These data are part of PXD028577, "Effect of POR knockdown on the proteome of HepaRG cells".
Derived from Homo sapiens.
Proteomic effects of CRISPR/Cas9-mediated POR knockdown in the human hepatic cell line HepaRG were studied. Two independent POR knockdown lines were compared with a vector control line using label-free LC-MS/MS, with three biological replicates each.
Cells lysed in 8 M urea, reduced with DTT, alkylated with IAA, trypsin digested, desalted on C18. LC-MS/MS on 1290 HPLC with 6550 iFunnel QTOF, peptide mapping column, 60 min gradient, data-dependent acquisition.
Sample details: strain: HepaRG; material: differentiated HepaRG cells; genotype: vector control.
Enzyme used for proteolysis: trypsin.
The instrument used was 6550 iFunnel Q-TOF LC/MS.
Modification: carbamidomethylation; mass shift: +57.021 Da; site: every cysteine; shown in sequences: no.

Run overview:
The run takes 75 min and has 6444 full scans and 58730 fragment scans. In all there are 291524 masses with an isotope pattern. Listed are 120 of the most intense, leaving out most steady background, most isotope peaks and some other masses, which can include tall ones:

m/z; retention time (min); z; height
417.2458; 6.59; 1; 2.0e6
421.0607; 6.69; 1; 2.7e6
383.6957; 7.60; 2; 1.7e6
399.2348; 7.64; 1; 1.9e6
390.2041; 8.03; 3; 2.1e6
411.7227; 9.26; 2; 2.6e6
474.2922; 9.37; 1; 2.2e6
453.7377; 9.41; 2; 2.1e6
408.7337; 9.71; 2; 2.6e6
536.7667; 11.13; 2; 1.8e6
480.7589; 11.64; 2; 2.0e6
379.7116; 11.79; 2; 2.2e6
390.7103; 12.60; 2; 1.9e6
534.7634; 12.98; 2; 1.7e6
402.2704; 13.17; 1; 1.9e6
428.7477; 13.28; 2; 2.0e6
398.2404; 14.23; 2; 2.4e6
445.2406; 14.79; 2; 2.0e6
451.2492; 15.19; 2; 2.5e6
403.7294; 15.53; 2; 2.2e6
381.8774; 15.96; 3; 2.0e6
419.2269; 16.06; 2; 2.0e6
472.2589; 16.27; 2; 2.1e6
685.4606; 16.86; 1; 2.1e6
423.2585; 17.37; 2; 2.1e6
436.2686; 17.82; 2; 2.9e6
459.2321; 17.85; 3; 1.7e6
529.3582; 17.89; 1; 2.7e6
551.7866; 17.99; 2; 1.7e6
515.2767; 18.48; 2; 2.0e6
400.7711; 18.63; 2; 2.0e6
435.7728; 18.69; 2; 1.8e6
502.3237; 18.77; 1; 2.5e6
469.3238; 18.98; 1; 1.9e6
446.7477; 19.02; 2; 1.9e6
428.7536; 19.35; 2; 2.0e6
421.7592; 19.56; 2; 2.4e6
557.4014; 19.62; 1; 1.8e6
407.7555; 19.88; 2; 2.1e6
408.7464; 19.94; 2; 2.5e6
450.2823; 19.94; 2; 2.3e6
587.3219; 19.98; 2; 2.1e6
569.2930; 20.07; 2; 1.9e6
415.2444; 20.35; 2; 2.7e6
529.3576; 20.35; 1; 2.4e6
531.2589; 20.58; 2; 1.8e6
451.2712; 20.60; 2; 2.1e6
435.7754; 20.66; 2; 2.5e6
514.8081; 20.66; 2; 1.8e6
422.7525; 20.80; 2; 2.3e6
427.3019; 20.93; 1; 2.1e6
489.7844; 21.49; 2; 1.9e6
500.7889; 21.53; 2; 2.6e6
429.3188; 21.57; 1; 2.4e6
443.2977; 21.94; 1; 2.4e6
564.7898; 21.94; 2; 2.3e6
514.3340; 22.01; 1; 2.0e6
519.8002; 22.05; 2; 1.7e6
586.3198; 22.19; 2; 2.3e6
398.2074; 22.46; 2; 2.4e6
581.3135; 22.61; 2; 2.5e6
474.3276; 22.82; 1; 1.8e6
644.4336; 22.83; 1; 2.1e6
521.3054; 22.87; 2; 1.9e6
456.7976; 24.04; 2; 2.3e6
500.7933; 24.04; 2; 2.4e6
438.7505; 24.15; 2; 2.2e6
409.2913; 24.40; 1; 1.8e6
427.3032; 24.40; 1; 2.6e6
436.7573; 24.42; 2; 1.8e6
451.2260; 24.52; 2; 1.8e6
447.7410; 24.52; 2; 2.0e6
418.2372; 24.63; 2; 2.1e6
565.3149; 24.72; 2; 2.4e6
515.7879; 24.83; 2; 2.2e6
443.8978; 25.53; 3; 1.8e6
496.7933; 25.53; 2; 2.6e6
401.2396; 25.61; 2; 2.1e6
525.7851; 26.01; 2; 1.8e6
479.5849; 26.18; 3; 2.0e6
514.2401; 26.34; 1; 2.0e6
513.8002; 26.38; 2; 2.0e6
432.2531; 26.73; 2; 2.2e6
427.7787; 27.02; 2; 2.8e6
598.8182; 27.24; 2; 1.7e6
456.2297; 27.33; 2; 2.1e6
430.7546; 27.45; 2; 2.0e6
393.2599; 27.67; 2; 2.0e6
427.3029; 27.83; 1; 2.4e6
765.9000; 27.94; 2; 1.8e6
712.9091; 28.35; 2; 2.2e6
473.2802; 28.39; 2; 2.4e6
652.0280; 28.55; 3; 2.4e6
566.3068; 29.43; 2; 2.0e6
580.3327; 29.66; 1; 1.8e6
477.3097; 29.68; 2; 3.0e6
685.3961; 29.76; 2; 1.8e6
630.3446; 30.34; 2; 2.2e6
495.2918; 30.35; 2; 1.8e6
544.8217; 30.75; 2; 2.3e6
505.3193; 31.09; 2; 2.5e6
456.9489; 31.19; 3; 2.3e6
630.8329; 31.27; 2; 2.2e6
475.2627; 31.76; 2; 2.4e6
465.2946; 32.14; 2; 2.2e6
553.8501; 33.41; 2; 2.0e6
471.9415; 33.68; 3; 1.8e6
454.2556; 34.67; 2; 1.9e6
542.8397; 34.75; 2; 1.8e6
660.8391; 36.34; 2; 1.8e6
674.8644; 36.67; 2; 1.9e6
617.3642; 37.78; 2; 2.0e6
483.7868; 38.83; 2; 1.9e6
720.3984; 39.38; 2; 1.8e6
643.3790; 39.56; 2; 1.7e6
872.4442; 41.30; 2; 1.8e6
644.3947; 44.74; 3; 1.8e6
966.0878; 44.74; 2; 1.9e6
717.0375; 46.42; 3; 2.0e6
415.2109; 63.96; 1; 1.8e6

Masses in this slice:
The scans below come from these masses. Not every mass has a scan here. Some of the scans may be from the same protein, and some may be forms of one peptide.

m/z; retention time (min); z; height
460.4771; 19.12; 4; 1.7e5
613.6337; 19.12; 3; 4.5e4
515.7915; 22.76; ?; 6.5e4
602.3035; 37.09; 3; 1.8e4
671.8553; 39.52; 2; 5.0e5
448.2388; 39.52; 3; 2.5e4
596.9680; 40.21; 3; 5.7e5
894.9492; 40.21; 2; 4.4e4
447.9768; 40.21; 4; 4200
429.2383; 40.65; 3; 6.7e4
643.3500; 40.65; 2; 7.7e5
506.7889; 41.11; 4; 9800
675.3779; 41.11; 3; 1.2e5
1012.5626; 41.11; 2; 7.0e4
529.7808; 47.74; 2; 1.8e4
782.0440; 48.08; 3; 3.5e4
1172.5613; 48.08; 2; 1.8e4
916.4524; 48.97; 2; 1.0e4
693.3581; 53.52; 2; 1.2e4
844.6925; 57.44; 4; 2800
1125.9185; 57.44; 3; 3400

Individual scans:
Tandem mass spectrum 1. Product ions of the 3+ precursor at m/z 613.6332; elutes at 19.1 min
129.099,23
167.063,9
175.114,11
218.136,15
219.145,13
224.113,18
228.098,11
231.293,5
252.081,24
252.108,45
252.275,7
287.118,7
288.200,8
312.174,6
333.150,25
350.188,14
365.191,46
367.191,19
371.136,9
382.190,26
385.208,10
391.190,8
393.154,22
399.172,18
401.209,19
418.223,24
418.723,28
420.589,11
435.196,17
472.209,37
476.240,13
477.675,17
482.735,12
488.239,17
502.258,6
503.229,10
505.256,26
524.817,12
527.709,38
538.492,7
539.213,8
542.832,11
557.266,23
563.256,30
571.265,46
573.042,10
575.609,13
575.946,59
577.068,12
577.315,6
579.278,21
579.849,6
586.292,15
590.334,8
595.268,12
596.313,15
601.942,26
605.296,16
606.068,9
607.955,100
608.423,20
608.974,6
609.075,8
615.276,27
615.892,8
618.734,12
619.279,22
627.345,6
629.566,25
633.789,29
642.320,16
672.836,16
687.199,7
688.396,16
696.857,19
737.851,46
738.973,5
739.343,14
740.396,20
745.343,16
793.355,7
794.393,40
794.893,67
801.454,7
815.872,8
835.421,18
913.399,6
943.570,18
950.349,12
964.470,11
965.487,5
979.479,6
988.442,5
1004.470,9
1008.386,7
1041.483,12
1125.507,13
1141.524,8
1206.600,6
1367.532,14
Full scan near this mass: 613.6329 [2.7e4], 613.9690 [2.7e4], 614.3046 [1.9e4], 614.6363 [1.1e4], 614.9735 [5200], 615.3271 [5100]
Best match: NHIMHLEEHLLCHR (99%)
Annotation: 312.17 = y2, 472.21 = y3, 835.42 = y6, 418.22 = y6++, 964.47 = y7, 482.74 = y7++, 1206.60 = y9, 737.85 = y11++, 794.39 = y12++, 252.11 = b2, 365.19 = b3, 1004.47 = b8, 1141.52 = b9, 571.27 = b9++, 228.10 = y3-NH3++, 615.28 = b5-H2O, 224.11 = a2, 607.96 = precursor-NH3+++, 382.19 = int(HIM), 794.89 = y12++ M+1

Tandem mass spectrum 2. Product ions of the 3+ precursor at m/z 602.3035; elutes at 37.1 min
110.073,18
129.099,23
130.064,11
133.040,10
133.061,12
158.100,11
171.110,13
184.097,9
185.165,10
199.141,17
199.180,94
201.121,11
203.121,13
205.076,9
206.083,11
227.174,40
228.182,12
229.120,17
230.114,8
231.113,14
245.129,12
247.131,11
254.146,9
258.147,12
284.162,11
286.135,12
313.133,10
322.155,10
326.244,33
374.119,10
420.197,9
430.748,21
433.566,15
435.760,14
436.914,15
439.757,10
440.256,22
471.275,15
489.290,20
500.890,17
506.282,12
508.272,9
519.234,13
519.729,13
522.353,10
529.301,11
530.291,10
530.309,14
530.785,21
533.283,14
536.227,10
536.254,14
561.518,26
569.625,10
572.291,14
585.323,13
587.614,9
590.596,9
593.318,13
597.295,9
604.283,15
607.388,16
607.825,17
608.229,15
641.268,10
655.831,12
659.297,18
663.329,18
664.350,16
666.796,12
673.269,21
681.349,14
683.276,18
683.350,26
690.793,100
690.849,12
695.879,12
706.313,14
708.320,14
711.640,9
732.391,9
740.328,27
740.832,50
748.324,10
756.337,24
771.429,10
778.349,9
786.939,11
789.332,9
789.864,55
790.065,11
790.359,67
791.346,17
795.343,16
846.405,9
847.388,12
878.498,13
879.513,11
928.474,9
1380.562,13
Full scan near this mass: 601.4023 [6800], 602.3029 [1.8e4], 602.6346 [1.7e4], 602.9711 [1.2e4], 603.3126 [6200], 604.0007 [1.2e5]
Best match: LLVVPMDGSHWFTM[+15.9949]R (90%)
Annotation: 322.16 = y2, 519.23 = y8++, 1380.56 = y11, 690.79 = y11++, 740.33 = y12++, 789.86 = y13++, 846.41 = y14++, 227.17 = b2, 326.24 = b3, 199.18 = a2, 110.07 = imm H, 790.36 = y13++ M+1

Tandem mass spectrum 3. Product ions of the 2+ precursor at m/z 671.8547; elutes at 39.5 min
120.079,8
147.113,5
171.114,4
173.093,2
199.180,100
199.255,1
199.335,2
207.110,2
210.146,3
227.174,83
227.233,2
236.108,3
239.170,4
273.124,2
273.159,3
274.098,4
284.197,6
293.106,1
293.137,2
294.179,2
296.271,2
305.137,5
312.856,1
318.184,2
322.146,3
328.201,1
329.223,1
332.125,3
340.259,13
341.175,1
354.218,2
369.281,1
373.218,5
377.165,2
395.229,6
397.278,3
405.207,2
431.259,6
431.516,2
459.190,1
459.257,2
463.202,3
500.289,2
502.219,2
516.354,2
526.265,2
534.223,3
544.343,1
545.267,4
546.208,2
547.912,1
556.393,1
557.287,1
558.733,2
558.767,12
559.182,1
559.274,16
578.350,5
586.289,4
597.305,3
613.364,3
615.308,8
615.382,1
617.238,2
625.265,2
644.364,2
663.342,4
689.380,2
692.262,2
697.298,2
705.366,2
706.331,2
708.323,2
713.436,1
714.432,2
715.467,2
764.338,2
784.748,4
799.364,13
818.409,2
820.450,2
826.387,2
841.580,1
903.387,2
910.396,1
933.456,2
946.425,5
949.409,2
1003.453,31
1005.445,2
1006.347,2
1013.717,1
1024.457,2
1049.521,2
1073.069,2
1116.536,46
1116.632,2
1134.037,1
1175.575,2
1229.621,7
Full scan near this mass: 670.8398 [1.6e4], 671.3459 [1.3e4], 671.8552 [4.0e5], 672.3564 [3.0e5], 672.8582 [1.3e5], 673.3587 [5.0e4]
Best match: LLLGFSDAMTFK (50%); or ILLGFSDAMTFK (50%)
Annotation under the best match: 147.11 = y1, 294.18 = y2, 395.23 = y3, 526.27 = y4, 597.31 = y5, 799.36 = y7, 946.43 = y8, 1003.45 = y9, 502.22 = y9++, 1116.54 = y10, 558.77 = y10++, 1229.62 = y11, 615.31 = y11++, 227.17 = b2, 340.26 = b3, 397.28 = b4, 544.34 = b5, 1049.52 = b10, 613.36 = b6-H2O, 199.18 = a2, 369.28 = a4, 516.35 = a5, 663.34 = precursor-NH3++, 171.11 = int(LG), 284.20 = int(LLG), 120.08 = imm F, 559.27 = y10++ M+1

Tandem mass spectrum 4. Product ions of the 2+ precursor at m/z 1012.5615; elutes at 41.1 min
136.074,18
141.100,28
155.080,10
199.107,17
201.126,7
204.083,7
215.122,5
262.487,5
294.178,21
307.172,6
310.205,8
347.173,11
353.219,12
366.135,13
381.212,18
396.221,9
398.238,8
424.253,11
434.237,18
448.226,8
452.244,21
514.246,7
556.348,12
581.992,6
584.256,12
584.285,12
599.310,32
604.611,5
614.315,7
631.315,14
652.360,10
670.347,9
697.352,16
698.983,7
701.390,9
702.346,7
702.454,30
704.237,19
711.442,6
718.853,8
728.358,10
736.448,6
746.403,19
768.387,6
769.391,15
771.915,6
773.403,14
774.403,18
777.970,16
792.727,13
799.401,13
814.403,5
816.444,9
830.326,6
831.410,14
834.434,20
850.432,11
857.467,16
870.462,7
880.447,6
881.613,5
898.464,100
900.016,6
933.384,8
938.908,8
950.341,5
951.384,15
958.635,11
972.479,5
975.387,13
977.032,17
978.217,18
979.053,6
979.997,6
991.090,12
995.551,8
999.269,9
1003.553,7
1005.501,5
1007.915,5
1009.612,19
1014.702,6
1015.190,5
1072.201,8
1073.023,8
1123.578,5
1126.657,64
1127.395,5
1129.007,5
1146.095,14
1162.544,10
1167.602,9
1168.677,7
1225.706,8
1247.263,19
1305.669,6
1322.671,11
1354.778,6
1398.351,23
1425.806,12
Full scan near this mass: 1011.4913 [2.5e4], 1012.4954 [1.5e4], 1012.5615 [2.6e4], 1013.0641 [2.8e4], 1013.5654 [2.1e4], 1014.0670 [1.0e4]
Best match: APPSVFAEVPQAQPVLVFK (99%)
Annotation: 294.18 = y2, 702.45 = y6, 1126.66 = y10, 1354.78 = y12, 1425.81 = y13, 977.03 = y18++, 452.24 = b5, 599.31 = b6, 670.35 = b7, 799.40 = b8, 898.46 = b9, 1123.58 = b11, 1322.67 = b13, 434.24 = b5-H2O, 880.45 = b9-H2O, 1305.67 = b13-NH3, 141.10 = a2, 424.25 = a5, 1003.55 = precursor-H2O++, 381.21 = int(PPSV), 396.22 = int(VPQA), 556.35 = int(PVLVF)

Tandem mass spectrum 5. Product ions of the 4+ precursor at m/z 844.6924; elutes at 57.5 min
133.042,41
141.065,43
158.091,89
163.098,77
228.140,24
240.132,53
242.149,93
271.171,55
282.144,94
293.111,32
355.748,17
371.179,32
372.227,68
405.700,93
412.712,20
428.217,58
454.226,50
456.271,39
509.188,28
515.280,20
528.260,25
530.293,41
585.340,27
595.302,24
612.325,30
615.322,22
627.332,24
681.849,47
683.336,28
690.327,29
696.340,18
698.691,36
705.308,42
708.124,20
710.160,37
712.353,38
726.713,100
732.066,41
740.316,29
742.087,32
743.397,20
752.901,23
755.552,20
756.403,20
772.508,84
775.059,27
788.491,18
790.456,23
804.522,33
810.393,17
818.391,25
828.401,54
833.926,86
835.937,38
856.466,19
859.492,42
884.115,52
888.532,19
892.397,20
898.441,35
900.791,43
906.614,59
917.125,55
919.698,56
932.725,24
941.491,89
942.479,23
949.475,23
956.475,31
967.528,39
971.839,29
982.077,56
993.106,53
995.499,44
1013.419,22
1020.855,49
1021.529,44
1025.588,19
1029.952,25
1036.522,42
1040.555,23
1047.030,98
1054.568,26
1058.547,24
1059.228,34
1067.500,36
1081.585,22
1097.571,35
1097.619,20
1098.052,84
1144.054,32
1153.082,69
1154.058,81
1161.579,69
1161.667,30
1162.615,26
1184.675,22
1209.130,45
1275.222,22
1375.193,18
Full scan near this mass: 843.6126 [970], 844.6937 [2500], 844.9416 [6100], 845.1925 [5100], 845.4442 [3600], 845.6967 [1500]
Best match: NALEIASEILQTPVTEYDLYSHTSIWLLR (90%)
Annotation: 888.53 = y7, 1025.59 = y8, 833.93 = y13++, 898.44 = y14++, 1047.03 = y17++, 1097.57 = y18++, 1161.58 = y19++, 428.22 = b4, 612.33 = b6, 828.40 = b8, 941.49 = b9, 1054.57 = b10, 743.40 = y12-H2O++, 1153.08 = y19-NH3++, 1209.13 = y20-H2O++, 282.14 = b3-NH3, 595.30 = b6-NH3, 810.39 = b8-H2O, 158.09 = a2, 271.17 = a3, 705.31 = int(PVTEYD)

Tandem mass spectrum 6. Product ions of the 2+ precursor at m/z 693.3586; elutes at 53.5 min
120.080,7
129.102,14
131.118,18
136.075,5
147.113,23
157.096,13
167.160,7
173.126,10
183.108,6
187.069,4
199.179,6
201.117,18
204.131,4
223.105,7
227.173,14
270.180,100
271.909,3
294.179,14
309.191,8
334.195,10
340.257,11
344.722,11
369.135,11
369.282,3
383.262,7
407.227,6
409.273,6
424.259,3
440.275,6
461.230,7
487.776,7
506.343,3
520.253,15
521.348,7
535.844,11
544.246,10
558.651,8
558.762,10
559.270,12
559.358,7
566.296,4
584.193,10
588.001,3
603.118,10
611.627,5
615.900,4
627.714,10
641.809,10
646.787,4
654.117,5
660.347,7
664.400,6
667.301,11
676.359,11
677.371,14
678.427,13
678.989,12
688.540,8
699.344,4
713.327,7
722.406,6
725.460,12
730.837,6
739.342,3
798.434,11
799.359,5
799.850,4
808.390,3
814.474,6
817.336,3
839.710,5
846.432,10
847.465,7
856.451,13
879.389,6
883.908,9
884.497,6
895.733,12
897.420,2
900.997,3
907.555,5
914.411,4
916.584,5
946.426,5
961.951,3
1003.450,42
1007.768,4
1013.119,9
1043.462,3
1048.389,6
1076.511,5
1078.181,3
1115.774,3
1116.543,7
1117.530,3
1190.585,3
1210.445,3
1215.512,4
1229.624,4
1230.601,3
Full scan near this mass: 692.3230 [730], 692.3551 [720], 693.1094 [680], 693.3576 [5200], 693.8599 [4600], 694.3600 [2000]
Best match: [+43.0058]-LLLGFSDAMTFK (45%); or [+43.0058]-ILLGFSDAMTFK (45%)
Annotation under the best match: 147.11 = y1, 294.18 = y2, 799.36 = y7, 946.43 = y8, 1003.45 = y9, 1116.54 = y10, 558.76 = y10++, 1229.62 = y11, 157.10 = b1, 270.18 = b2, 383.26 = b3, 129.10 = a1, 120.08 = imm F

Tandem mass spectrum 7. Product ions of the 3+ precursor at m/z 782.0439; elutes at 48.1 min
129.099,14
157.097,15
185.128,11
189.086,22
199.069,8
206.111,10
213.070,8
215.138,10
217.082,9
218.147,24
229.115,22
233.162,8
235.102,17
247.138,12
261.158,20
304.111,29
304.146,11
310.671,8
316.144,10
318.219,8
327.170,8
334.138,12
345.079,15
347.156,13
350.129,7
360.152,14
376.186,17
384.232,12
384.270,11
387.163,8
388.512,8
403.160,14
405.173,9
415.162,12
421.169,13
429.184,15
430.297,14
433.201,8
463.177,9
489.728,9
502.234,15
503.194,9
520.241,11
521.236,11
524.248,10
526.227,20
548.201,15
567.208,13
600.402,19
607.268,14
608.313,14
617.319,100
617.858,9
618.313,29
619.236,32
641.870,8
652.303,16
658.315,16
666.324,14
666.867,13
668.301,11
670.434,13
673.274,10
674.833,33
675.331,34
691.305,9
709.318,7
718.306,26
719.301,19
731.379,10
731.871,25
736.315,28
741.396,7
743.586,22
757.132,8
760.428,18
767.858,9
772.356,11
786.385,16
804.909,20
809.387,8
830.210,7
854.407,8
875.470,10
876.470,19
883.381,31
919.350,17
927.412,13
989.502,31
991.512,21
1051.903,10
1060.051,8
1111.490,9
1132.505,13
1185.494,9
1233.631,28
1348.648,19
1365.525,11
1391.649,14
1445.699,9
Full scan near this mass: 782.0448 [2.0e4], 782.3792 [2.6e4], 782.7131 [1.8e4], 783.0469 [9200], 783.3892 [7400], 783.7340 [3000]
Best match: ESSFDAVFLDPFDNCGLIVAK (99%)
Annotation: 218.15 = y2, 430.30 = y4, 600.40 = y6, 760.43 = y7, 989.50 = y9, 1233.63 = y11, 617.32 = y11++, 1348.65 = y12, 674.83 = y12++, 731.38 = y13++, 804.91 = y14++, 217.08 = b2, 304.11 = b3, 736.32 = b7, 883.38 = b8, 1111.49 = b10, 608.31 = y11-H2O++, 666.32 = y12-NH3++, 199.07 = b2-H2O, 548.20 = b5-H2O, 619.24 = b6-H2O, 718.31 = b7-H2O, 189.09 = a2, 334.14 = int(FDA), 360.15 = int(DPF), 376.19 = int(FLD), 421.17 = int(SFDA), 675.33 = y12++ M+1

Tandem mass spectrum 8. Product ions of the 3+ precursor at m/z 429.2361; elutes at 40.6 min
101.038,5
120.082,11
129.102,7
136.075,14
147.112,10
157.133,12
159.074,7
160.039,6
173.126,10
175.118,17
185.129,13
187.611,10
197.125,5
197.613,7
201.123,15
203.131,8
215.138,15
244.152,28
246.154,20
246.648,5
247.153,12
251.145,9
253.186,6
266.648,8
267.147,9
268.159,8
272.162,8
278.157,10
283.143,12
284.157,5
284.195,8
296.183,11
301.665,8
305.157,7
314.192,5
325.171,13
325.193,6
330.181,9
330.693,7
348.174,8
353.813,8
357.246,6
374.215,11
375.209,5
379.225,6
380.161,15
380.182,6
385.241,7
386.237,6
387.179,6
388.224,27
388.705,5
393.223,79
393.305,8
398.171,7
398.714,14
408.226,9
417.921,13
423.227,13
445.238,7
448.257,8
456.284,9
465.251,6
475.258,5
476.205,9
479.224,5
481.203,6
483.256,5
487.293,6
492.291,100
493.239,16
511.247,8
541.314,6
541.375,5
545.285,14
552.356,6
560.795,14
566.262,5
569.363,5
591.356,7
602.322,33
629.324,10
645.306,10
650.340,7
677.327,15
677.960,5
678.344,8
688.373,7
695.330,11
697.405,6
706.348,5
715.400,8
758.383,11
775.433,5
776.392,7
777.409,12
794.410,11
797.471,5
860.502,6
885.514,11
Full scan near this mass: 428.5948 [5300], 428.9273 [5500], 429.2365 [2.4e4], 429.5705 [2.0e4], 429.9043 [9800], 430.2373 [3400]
Best match: YFSLPSVVFAR (99%)
Annotation: 175.12 = y1, 246.15 = y2, 393.22 = y3, 492.29 = y4, 246.65 = y4++, 591.36 = y5, 296.18 = y5++, 775.43 = y7, 388.22 = y7++, 398.17 = b3, 511.25 = b4, 695.33 = b6, 794.41 = b7, 375.21 = y3-H2O, 475.26 = y4-NH3, 330.69 = y6-H2O++, 379.23 = y7-H2O++, 380.16 = b3-H2O, 493.24 = b4-H2O, 677.33 = b6-H2O, 776.39 = b7-H2O, 283.14 = a2, 483.26 = a4, 423.23 = precursor-H2O+++, 284.16 = int(PSV), 120.08 = imm F, 136.08 = imm Y
Looks chimeric with: ALLTGLLDLQAR [z=3] - 185.13 = b2, 487.29 = y4, 569.36 = b6, 602.32 = y5, 715.40 = y6, 797.47 = b8, 885.51 = y8

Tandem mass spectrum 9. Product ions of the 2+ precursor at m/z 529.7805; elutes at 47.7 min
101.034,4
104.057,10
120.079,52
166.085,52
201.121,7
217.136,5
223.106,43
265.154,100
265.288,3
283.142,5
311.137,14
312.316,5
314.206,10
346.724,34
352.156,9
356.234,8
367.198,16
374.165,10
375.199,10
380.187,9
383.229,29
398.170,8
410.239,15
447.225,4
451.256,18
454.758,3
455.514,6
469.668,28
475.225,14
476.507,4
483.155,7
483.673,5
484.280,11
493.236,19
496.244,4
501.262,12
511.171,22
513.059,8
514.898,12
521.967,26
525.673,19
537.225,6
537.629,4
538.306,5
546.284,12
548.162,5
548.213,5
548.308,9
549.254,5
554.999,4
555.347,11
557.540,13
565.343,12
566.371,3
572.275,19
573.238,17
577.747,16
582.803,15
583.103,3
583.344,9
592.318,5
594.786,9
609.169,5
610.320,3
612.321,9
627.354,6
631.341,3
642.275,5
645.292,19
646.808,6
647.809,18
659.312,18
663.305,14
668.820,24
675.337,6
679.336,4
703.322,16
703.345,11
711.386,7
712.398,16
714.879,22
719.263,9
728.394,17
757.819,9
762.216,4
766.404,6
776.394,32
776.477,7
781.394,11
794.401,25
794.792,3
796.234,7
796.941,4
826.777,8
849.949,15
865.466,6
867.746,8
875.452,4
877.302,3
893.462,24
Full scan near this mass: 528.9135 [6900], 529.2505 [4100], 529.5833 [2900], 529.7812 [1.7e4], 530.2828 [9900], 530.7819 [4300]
Relative to scan 8, the neutral mass is about 227.14 Da lighter. The peaks in common include that scan's b3 and b7. Shifted by that mass: that scan's y3 to 166.09 (y1 here), y4 to 265.15 (y2 here).
Best match: YFSLPSVVF (98%)
Annotation: 166.09 = y1, 265.15 = y2, 451.26 = y4, 548.31 = y5, 311.14 = b2, 398.17 = b3, 794.40 = b7, 893.46 = b8, 493.24 = b4-H2O, 776.39 = b7-H2O, 875.45 = b8-H2O, 283.14 = a2, 383.23 = int(PSVV), 120.08 = imm F

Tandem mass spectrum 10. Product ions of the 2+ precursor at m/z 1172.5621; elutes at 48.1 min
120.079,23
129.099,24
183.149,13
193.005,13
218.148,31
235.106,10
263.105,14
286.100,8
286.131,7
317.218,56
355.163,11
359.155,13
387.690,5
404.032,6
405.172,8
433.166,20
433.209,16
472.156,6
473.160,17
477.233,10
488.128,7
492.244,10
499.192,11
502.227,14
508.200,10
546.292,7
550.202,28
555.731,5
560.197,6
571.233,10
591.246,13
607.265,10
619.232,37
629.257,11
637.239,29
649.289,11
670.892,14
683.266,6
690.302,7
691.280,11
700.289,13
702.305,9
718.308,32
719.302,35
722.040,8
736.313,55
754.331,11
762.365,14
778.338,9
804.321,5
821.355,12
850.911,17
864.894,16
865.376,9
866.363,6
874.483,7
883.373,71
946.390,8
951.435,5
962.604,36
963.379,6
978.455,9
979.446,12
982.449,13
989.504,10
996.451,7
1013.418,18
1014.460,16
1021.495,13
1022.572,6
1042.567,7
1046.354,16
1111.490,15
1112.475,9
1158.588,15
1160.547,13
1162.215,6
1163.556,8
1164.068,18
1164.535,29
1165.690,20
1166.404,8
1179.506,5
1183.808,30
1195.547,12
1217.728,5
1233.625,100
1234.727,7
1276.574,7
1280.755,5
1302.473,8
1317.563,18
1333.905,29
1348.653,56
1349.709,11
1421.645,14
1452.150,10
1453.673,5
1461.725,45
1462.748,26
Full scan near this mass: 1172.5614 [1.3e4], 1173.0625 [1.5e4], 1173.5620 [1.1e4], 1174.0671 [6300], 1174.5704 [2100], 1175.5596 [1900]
Same neutral mass as scan 7, at another charge and at about the same time. Recurring here: that scan's b7, b8, b10, y2, y9, y11 and y12.
Best match: ESSFDAVFLDPFDNCGLIVAK (90%)
Annotation: 218.15 = y2, 317.22 = y3, 874.48 = y8, 989.50 = y9, 1233.63 = y11, 1348.65 = y12, 1461.73 = y13, 637.24 = b6, 736.31 = b7, 883.37 = b8, 996.45 = b9, 1111.49 = b10, 286.10 = b3-H2O, 433.17 = b4-H2O, 619.23 = b6-H2O, 718.31 = b7-H2O, 865.38 = b8-H2O, 978.46 = b9-H2O, 1163.56 = precursor-H2O++, 1164.07 = precursor-NH3++, 235.11 = int(SF), 433.21 = int(FDAV), 120.08 = imm F

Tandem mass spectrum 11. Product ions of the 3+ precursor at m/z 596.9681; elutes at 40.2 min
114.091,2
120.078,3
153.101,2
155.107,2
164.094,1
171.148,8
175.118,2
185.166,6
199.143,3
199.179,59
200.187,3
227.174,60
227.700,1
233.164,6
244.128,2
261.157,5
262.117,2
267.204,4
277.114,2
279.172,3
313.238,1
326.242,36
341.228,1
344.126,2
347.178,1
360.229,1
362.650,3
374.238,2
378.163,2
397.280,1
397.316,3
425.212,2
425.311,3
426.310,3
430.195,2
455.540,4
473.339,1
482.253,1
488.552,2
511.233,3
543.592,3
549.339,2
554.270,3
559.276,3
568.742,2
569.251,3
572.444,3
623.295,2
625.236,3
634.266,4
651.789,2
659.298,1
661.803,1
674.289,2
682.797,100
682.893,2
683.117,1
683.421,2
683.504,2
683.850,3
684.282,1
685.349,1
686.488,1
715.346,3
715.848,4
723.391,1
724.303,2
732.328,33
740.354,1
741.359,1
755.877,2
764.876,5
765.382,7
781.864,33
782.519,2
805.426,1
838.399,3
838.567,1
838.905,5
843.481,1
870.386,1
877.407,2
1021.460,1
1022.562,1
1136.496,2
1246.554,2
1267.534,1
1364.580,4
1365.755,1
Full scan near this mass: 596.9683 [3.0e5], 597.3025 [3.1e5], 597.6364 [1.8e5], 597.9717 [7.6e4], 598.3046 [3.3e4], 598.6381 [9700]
Against scan 2, this peptide measures about 16.01 Da lighter. The peaks in common include scan 2's b2 and b3. Shifted by that mass, divided by the ion's charge: that scan's y8++ to 511.23, y11 to 1364.58, y11++ to 682.80, y12++ to 732.33, y13++ to 781.86.
Best match: LLVVPMDGSHWFTMR (99%)
Annotation: 175.12 = y1, 554.27 = y4, 740.35 = y5, 877.41 = y6, 1021.46 = y8, 511.23 = y8++, 1136.50 = y9, 568.74 = y9++, 1267.53 = y10, 634.27 = y10++, 1364.58 = y11, 682.80 = y11++, 732.33 = y12++, 488.55 = y12+++, 781.86 = y13++, 838.40 = y14++, 227.17 = b2, 326.24 = b3, 425.31 = b4, 430.20 = y6-H2O++, 674.29 = y11-NH3++, 199.18 = a2, 397.32 = a4, 171.15 = int(VV-CO), 199.14 = int(VV), 344.13 = int(PMD), 625.24 = int(PMDGSH), 120.08 = imm F, 838.91 = y14++ M+1

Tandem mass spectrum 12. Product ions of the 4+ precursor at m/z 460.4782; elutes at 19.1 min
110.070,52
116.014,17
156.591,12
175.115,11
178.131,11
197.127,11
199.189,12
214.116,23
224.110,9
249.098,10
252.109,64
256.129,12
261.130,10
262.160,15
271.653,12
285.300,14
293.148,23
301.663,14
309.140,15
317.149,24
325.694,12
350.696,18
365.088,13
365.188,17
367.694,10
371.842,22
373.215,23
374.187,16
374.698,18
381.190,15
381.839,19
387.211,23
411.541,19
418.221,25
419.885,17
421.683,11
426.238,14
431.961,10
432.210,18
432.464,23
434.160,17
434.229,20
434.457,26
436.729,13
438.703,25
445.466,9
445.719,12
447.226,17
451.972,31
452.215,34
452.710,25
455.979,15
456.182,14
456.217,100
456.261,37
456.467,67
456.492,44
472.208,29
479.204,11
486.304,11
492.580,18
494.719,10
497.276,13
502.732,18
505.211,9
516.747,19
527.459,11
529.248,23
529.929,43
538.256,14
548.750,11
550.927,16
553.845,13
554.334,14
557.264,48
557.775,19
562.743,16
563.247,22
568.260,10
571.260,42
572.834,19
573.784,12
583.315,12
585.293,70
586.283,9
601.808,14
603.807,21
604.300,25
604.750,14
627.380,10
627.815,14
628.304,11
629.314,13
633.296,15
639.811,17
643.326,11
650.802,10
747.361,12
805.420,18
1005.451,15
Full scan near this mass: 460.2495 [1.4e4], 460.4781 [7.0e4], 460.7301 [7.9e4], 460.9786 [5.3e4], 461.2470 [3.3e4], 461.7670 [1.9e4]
The same neutral mass as scan 1, in a different charge state and at about the same time. Recurring here: scan 1's b2, b3, b9++, y3 and y6++.
Best match: NHIMHLEEHLLCHR (99%)
Annotation: 156.59 = y2++, 472.21 = y3, 585.29 = y4, 293.15 = y4++, 418.22 = y6++, 603.81 = y9++, 529.93 = y12+++, 252.11 = b2, 365.19 = b3, 633.30 = b5, 317.15 = b5++, 502.73 = b8++, 571.26 = b9++, 627.82 = b10++, 568.26 = y4-NH3, 538.26 = y8-H2O++, 479.20 = b4-NH3, 562.74 = b9-NH3++, 455.98 = precursor-H2O++++, 456.22 = precursor-NH3++++, 110.07 = imm H, 456.47 = precursor-NH3++++ M+1

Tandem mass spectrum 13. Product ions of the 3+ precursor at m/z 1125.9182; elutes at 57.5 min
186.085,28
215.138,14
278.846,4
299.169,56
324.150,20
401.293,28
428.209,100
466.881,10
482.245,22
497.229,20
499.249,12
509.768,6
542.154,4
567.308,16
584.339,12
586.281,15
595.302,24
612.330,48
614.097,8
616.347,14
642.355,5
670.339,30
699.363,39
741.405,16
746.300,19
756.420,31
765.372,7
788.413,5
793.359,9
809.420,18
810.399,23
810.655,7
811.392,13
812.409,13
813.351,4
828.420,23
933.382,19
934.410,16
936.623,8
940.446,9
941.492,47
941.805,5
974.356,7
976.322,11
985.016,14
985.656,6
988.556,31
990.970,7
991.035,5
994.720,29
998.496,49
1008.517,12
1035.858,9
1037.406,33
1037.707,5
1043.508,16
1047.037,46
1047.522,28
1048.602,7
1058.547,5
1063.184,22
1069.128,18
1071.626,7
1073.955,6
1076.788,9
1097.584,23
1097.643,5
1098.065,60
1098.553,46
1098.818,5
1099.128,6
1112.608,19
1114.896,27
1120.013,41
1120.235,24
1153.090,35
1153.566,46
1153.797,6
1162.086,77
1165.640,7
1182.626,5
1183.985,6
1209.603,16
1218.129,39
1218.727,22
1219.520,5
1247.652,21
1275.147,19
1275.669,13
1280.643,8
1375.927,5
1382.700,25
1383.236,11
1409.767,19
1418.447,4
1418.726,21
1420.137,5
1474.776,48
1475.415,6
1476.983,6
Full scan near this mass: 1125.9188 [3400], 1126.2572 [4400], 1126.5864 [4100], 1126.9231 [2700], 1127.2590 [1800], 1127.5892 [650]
The same neutral mass as scan 5, at another charge and at about the same time. The peaks in common include that scan's b4, b6, b8, b9, y17++ and y18++.
Best match: NALEIASEILQTPVTEYDLYSHTSIWLLR (90%)
Annotation: 401.29 = y3, 1112.61 = y9, 1275.67 = y10, 998.50 = y16++, 1047.04 = y17++, 1097.58 = y18++, 1218.13 = y20++, 1382.70 = y23++, 1474.78 = y25++, 186.09 = b2, 299.17 = b3, 428.21 = b4, 612.33 = b6, 699.36 = b7, 828.42 = b8, 941.49 = b9, 1182.63 = b11, 940.45 = y15-NH3++, 1153.09 = y19-NH3++, 1209.60 = y20-NH3++, 595.30 = b6-NH3, 810.40 = b8-H2O, 811.39 = b8-NH3, 584.34 = a6, 1120.24 = precursor-NH3+++

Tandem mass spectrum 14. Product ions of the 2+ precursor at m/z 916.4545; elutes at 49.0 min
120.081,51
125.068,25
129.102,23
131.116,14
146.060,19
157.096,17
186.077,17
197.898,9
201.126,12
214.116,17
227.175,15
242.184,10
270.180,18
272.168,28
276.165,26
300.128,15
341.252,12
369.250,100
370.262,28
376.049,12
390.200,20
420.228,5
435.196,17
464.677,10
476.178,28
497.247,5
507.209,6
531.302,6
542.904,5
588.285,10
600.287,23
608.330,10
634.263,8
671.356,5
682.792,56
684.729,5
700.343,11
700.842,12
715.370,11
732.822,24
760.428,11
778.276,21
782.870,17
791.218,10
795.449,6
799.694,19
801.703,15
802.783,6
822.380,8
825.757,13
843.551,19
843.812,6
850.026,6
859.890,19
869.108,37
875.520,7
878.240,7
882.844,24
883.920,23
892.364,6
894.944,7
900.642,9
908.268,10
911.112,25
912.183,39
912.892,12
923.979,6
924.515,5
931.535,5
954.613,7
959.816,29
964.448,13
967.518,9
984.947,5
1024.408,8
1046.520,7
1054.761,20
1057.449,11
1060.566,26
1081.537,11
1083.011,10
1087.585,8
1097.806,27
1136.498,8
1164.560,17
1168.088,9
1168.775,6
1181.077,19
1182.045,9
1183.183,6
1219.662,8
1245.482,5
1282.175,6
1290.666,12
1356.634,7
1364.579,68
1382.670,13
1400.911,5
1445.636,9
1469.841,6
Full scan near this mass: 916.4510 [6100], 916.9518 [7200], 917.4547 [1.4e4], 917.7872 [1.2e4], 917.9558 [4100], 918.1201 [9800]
Relative to scan 11, this peptide measures about 43.01 Da heavier. Shared peaks include scan 11's y9, y10++, y11 and y11++. Moved by the same mass: scan 11's b2 to 270.18, b3 to 369.25.
Best match: [+43.0058]-LLVVPMDGSHWFTMR (85%)
Annotation: 964.45 = y7, 1136.50 = y9, 634.26 = y10++, 1364.58 = y11, 682.79 = y11++, 157.10 = b1, 270.18 = b2, 369.25 = b3, 1445.64 = y12-H2O, 129.10 = a1, 242.18 = a2, 341.25 = a3, 120.08 = imm F

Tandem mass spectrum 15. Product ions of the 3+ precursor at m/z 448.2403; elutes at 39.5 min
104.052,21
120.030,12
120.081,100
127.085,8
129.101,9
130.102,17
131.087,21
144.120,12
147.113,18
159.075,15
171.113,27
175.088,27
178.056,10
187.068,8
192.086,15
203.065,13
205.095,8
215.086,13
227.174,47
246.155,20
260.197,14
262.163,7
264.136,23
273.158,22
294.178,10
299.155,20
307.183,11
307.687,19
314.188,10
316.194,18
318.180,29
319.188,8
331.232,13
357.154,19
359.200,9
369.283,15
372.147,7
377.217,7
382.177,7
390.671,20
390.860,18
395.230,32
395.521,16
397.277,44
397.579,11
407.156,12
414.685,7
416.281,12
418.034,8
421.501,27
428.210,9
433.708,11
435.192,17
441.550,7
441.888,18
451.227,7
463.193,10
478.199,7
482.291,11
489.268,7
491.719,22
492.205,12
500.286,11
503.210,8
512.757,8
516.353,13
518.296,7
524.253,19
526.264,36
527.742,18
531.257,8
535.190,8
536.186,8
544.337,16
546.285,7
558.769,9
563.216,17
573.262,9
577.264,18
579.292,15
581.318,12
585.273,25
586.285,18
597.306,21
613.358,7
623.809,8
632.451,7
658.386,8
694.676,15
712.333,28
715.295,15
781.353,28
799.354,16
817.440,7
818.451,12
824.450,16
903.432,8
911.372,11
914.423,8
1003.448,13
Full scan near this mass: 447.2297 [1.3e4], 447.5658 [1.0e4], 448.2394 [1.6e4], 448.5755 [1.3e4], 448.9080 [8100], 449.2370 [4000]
Best match: LLLGFSDAMTFK (50%); or ILLGFSDAMTFK (50%)
Annotation under the best match: 147.11 = y1, 294.18 = y2, 395.23 = y3, 526.26 = y4, 597.31 = y5, 299.16 = y5++, 712.33 = y6, 799.35 = y7, 1003.45 = y9, 558.77 = y10++, 227.17 = b2, 397.28 = b4, 544.34 = b5, 817.44 = b8, 129.10 = y1-H2O, 377.22 = y3-H2O, 579.29 = y5-H2O, 781.35 = y7-H2O, 613.36 = b6-H2O, 369.28 = a4, 516.35 = a5, 318.18 = int(LGF), 407.16 = int(GFSD), 104.05 = imm M, 120.08 = imm F

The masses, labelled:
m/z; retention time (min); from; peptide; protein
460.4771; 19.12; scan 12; NHIMHLEEHLLCHR; UGT1A9
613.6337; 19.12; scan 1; NHIMHLEEHLLCHR; UGT1A9
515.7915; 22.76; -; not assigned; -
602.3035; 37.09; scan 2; LLVVPMDGSHWFTM[+15.9949]R; UGT1A9
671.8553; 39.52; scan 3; LLLGFSDAMTFK (I or L uncertain); UGT1A9 (or a close relative)
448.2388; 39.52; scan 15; LLLGFSDAMTFK (I or L uncertain); UGT1A9 (or a close relative)
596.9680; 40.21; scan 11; LLVVPMDGSHWFTMR; UGT1A9
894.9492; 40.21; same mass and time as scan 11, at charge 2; LLVVPMDGSHWFTMR; UGT1A9
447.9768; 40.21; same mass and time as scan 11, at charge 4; LLVVPMDGSHWFTMR; UGT1A9
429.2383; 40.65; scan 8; YFSLPSVVFAR; UGT1A9 (or a close relative)
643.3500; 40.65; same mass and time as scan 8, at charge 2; YFSLPSVVFAR; UGT1A9 (or a close relative)
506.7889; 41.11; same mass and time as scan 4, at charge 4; APPSVFAEVPQAQPVLVFK; GOT1
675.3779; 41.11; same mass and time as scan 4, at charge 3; APPSVFAEVPQAQPVLVFK; GOT1
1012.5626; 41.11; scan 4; APPSVFAEVPQAQPVLVFK; GOT1
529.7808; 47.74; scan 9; YFSLPSVVF; UGT1A9 (or a close relative)
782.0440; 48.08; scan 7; ESSFDAVFLDPFDNCGLIVAK; UGT1A9
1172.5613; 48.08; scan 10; ESSFDAVFLDPFDNCGLIVAK; UGT1A9
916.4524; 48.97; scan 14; [+43.0058]-LLVVPMDGSHWFTMR; UGT1A9
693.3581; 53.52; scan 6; [+43.0058]-LLLGFSDAMTFK (I or L uncertain); UGT1A9 (or a close relative)
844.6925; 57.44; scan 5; NALEIASEILQTPVTEYDLYSHTSIWLLR; UGT1A9
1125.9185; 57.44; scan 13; NALEIASEILQTPVTEYDLYSHTSIWLLR; UGT1A9

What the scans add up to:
- Scans 1, 2, 3, 5, 6, 7, 8, 9, 10, 11, 12, 13, 14 and 15: 7 peptides of UDP-glucuronosyltransferase 1A9 (UGT1A9, O60656). These scans cover residues 28-42, 139-170, 193-204, 209-222 and 226-254 of its 530 residues. 3 of the peptides could also come from a close relative.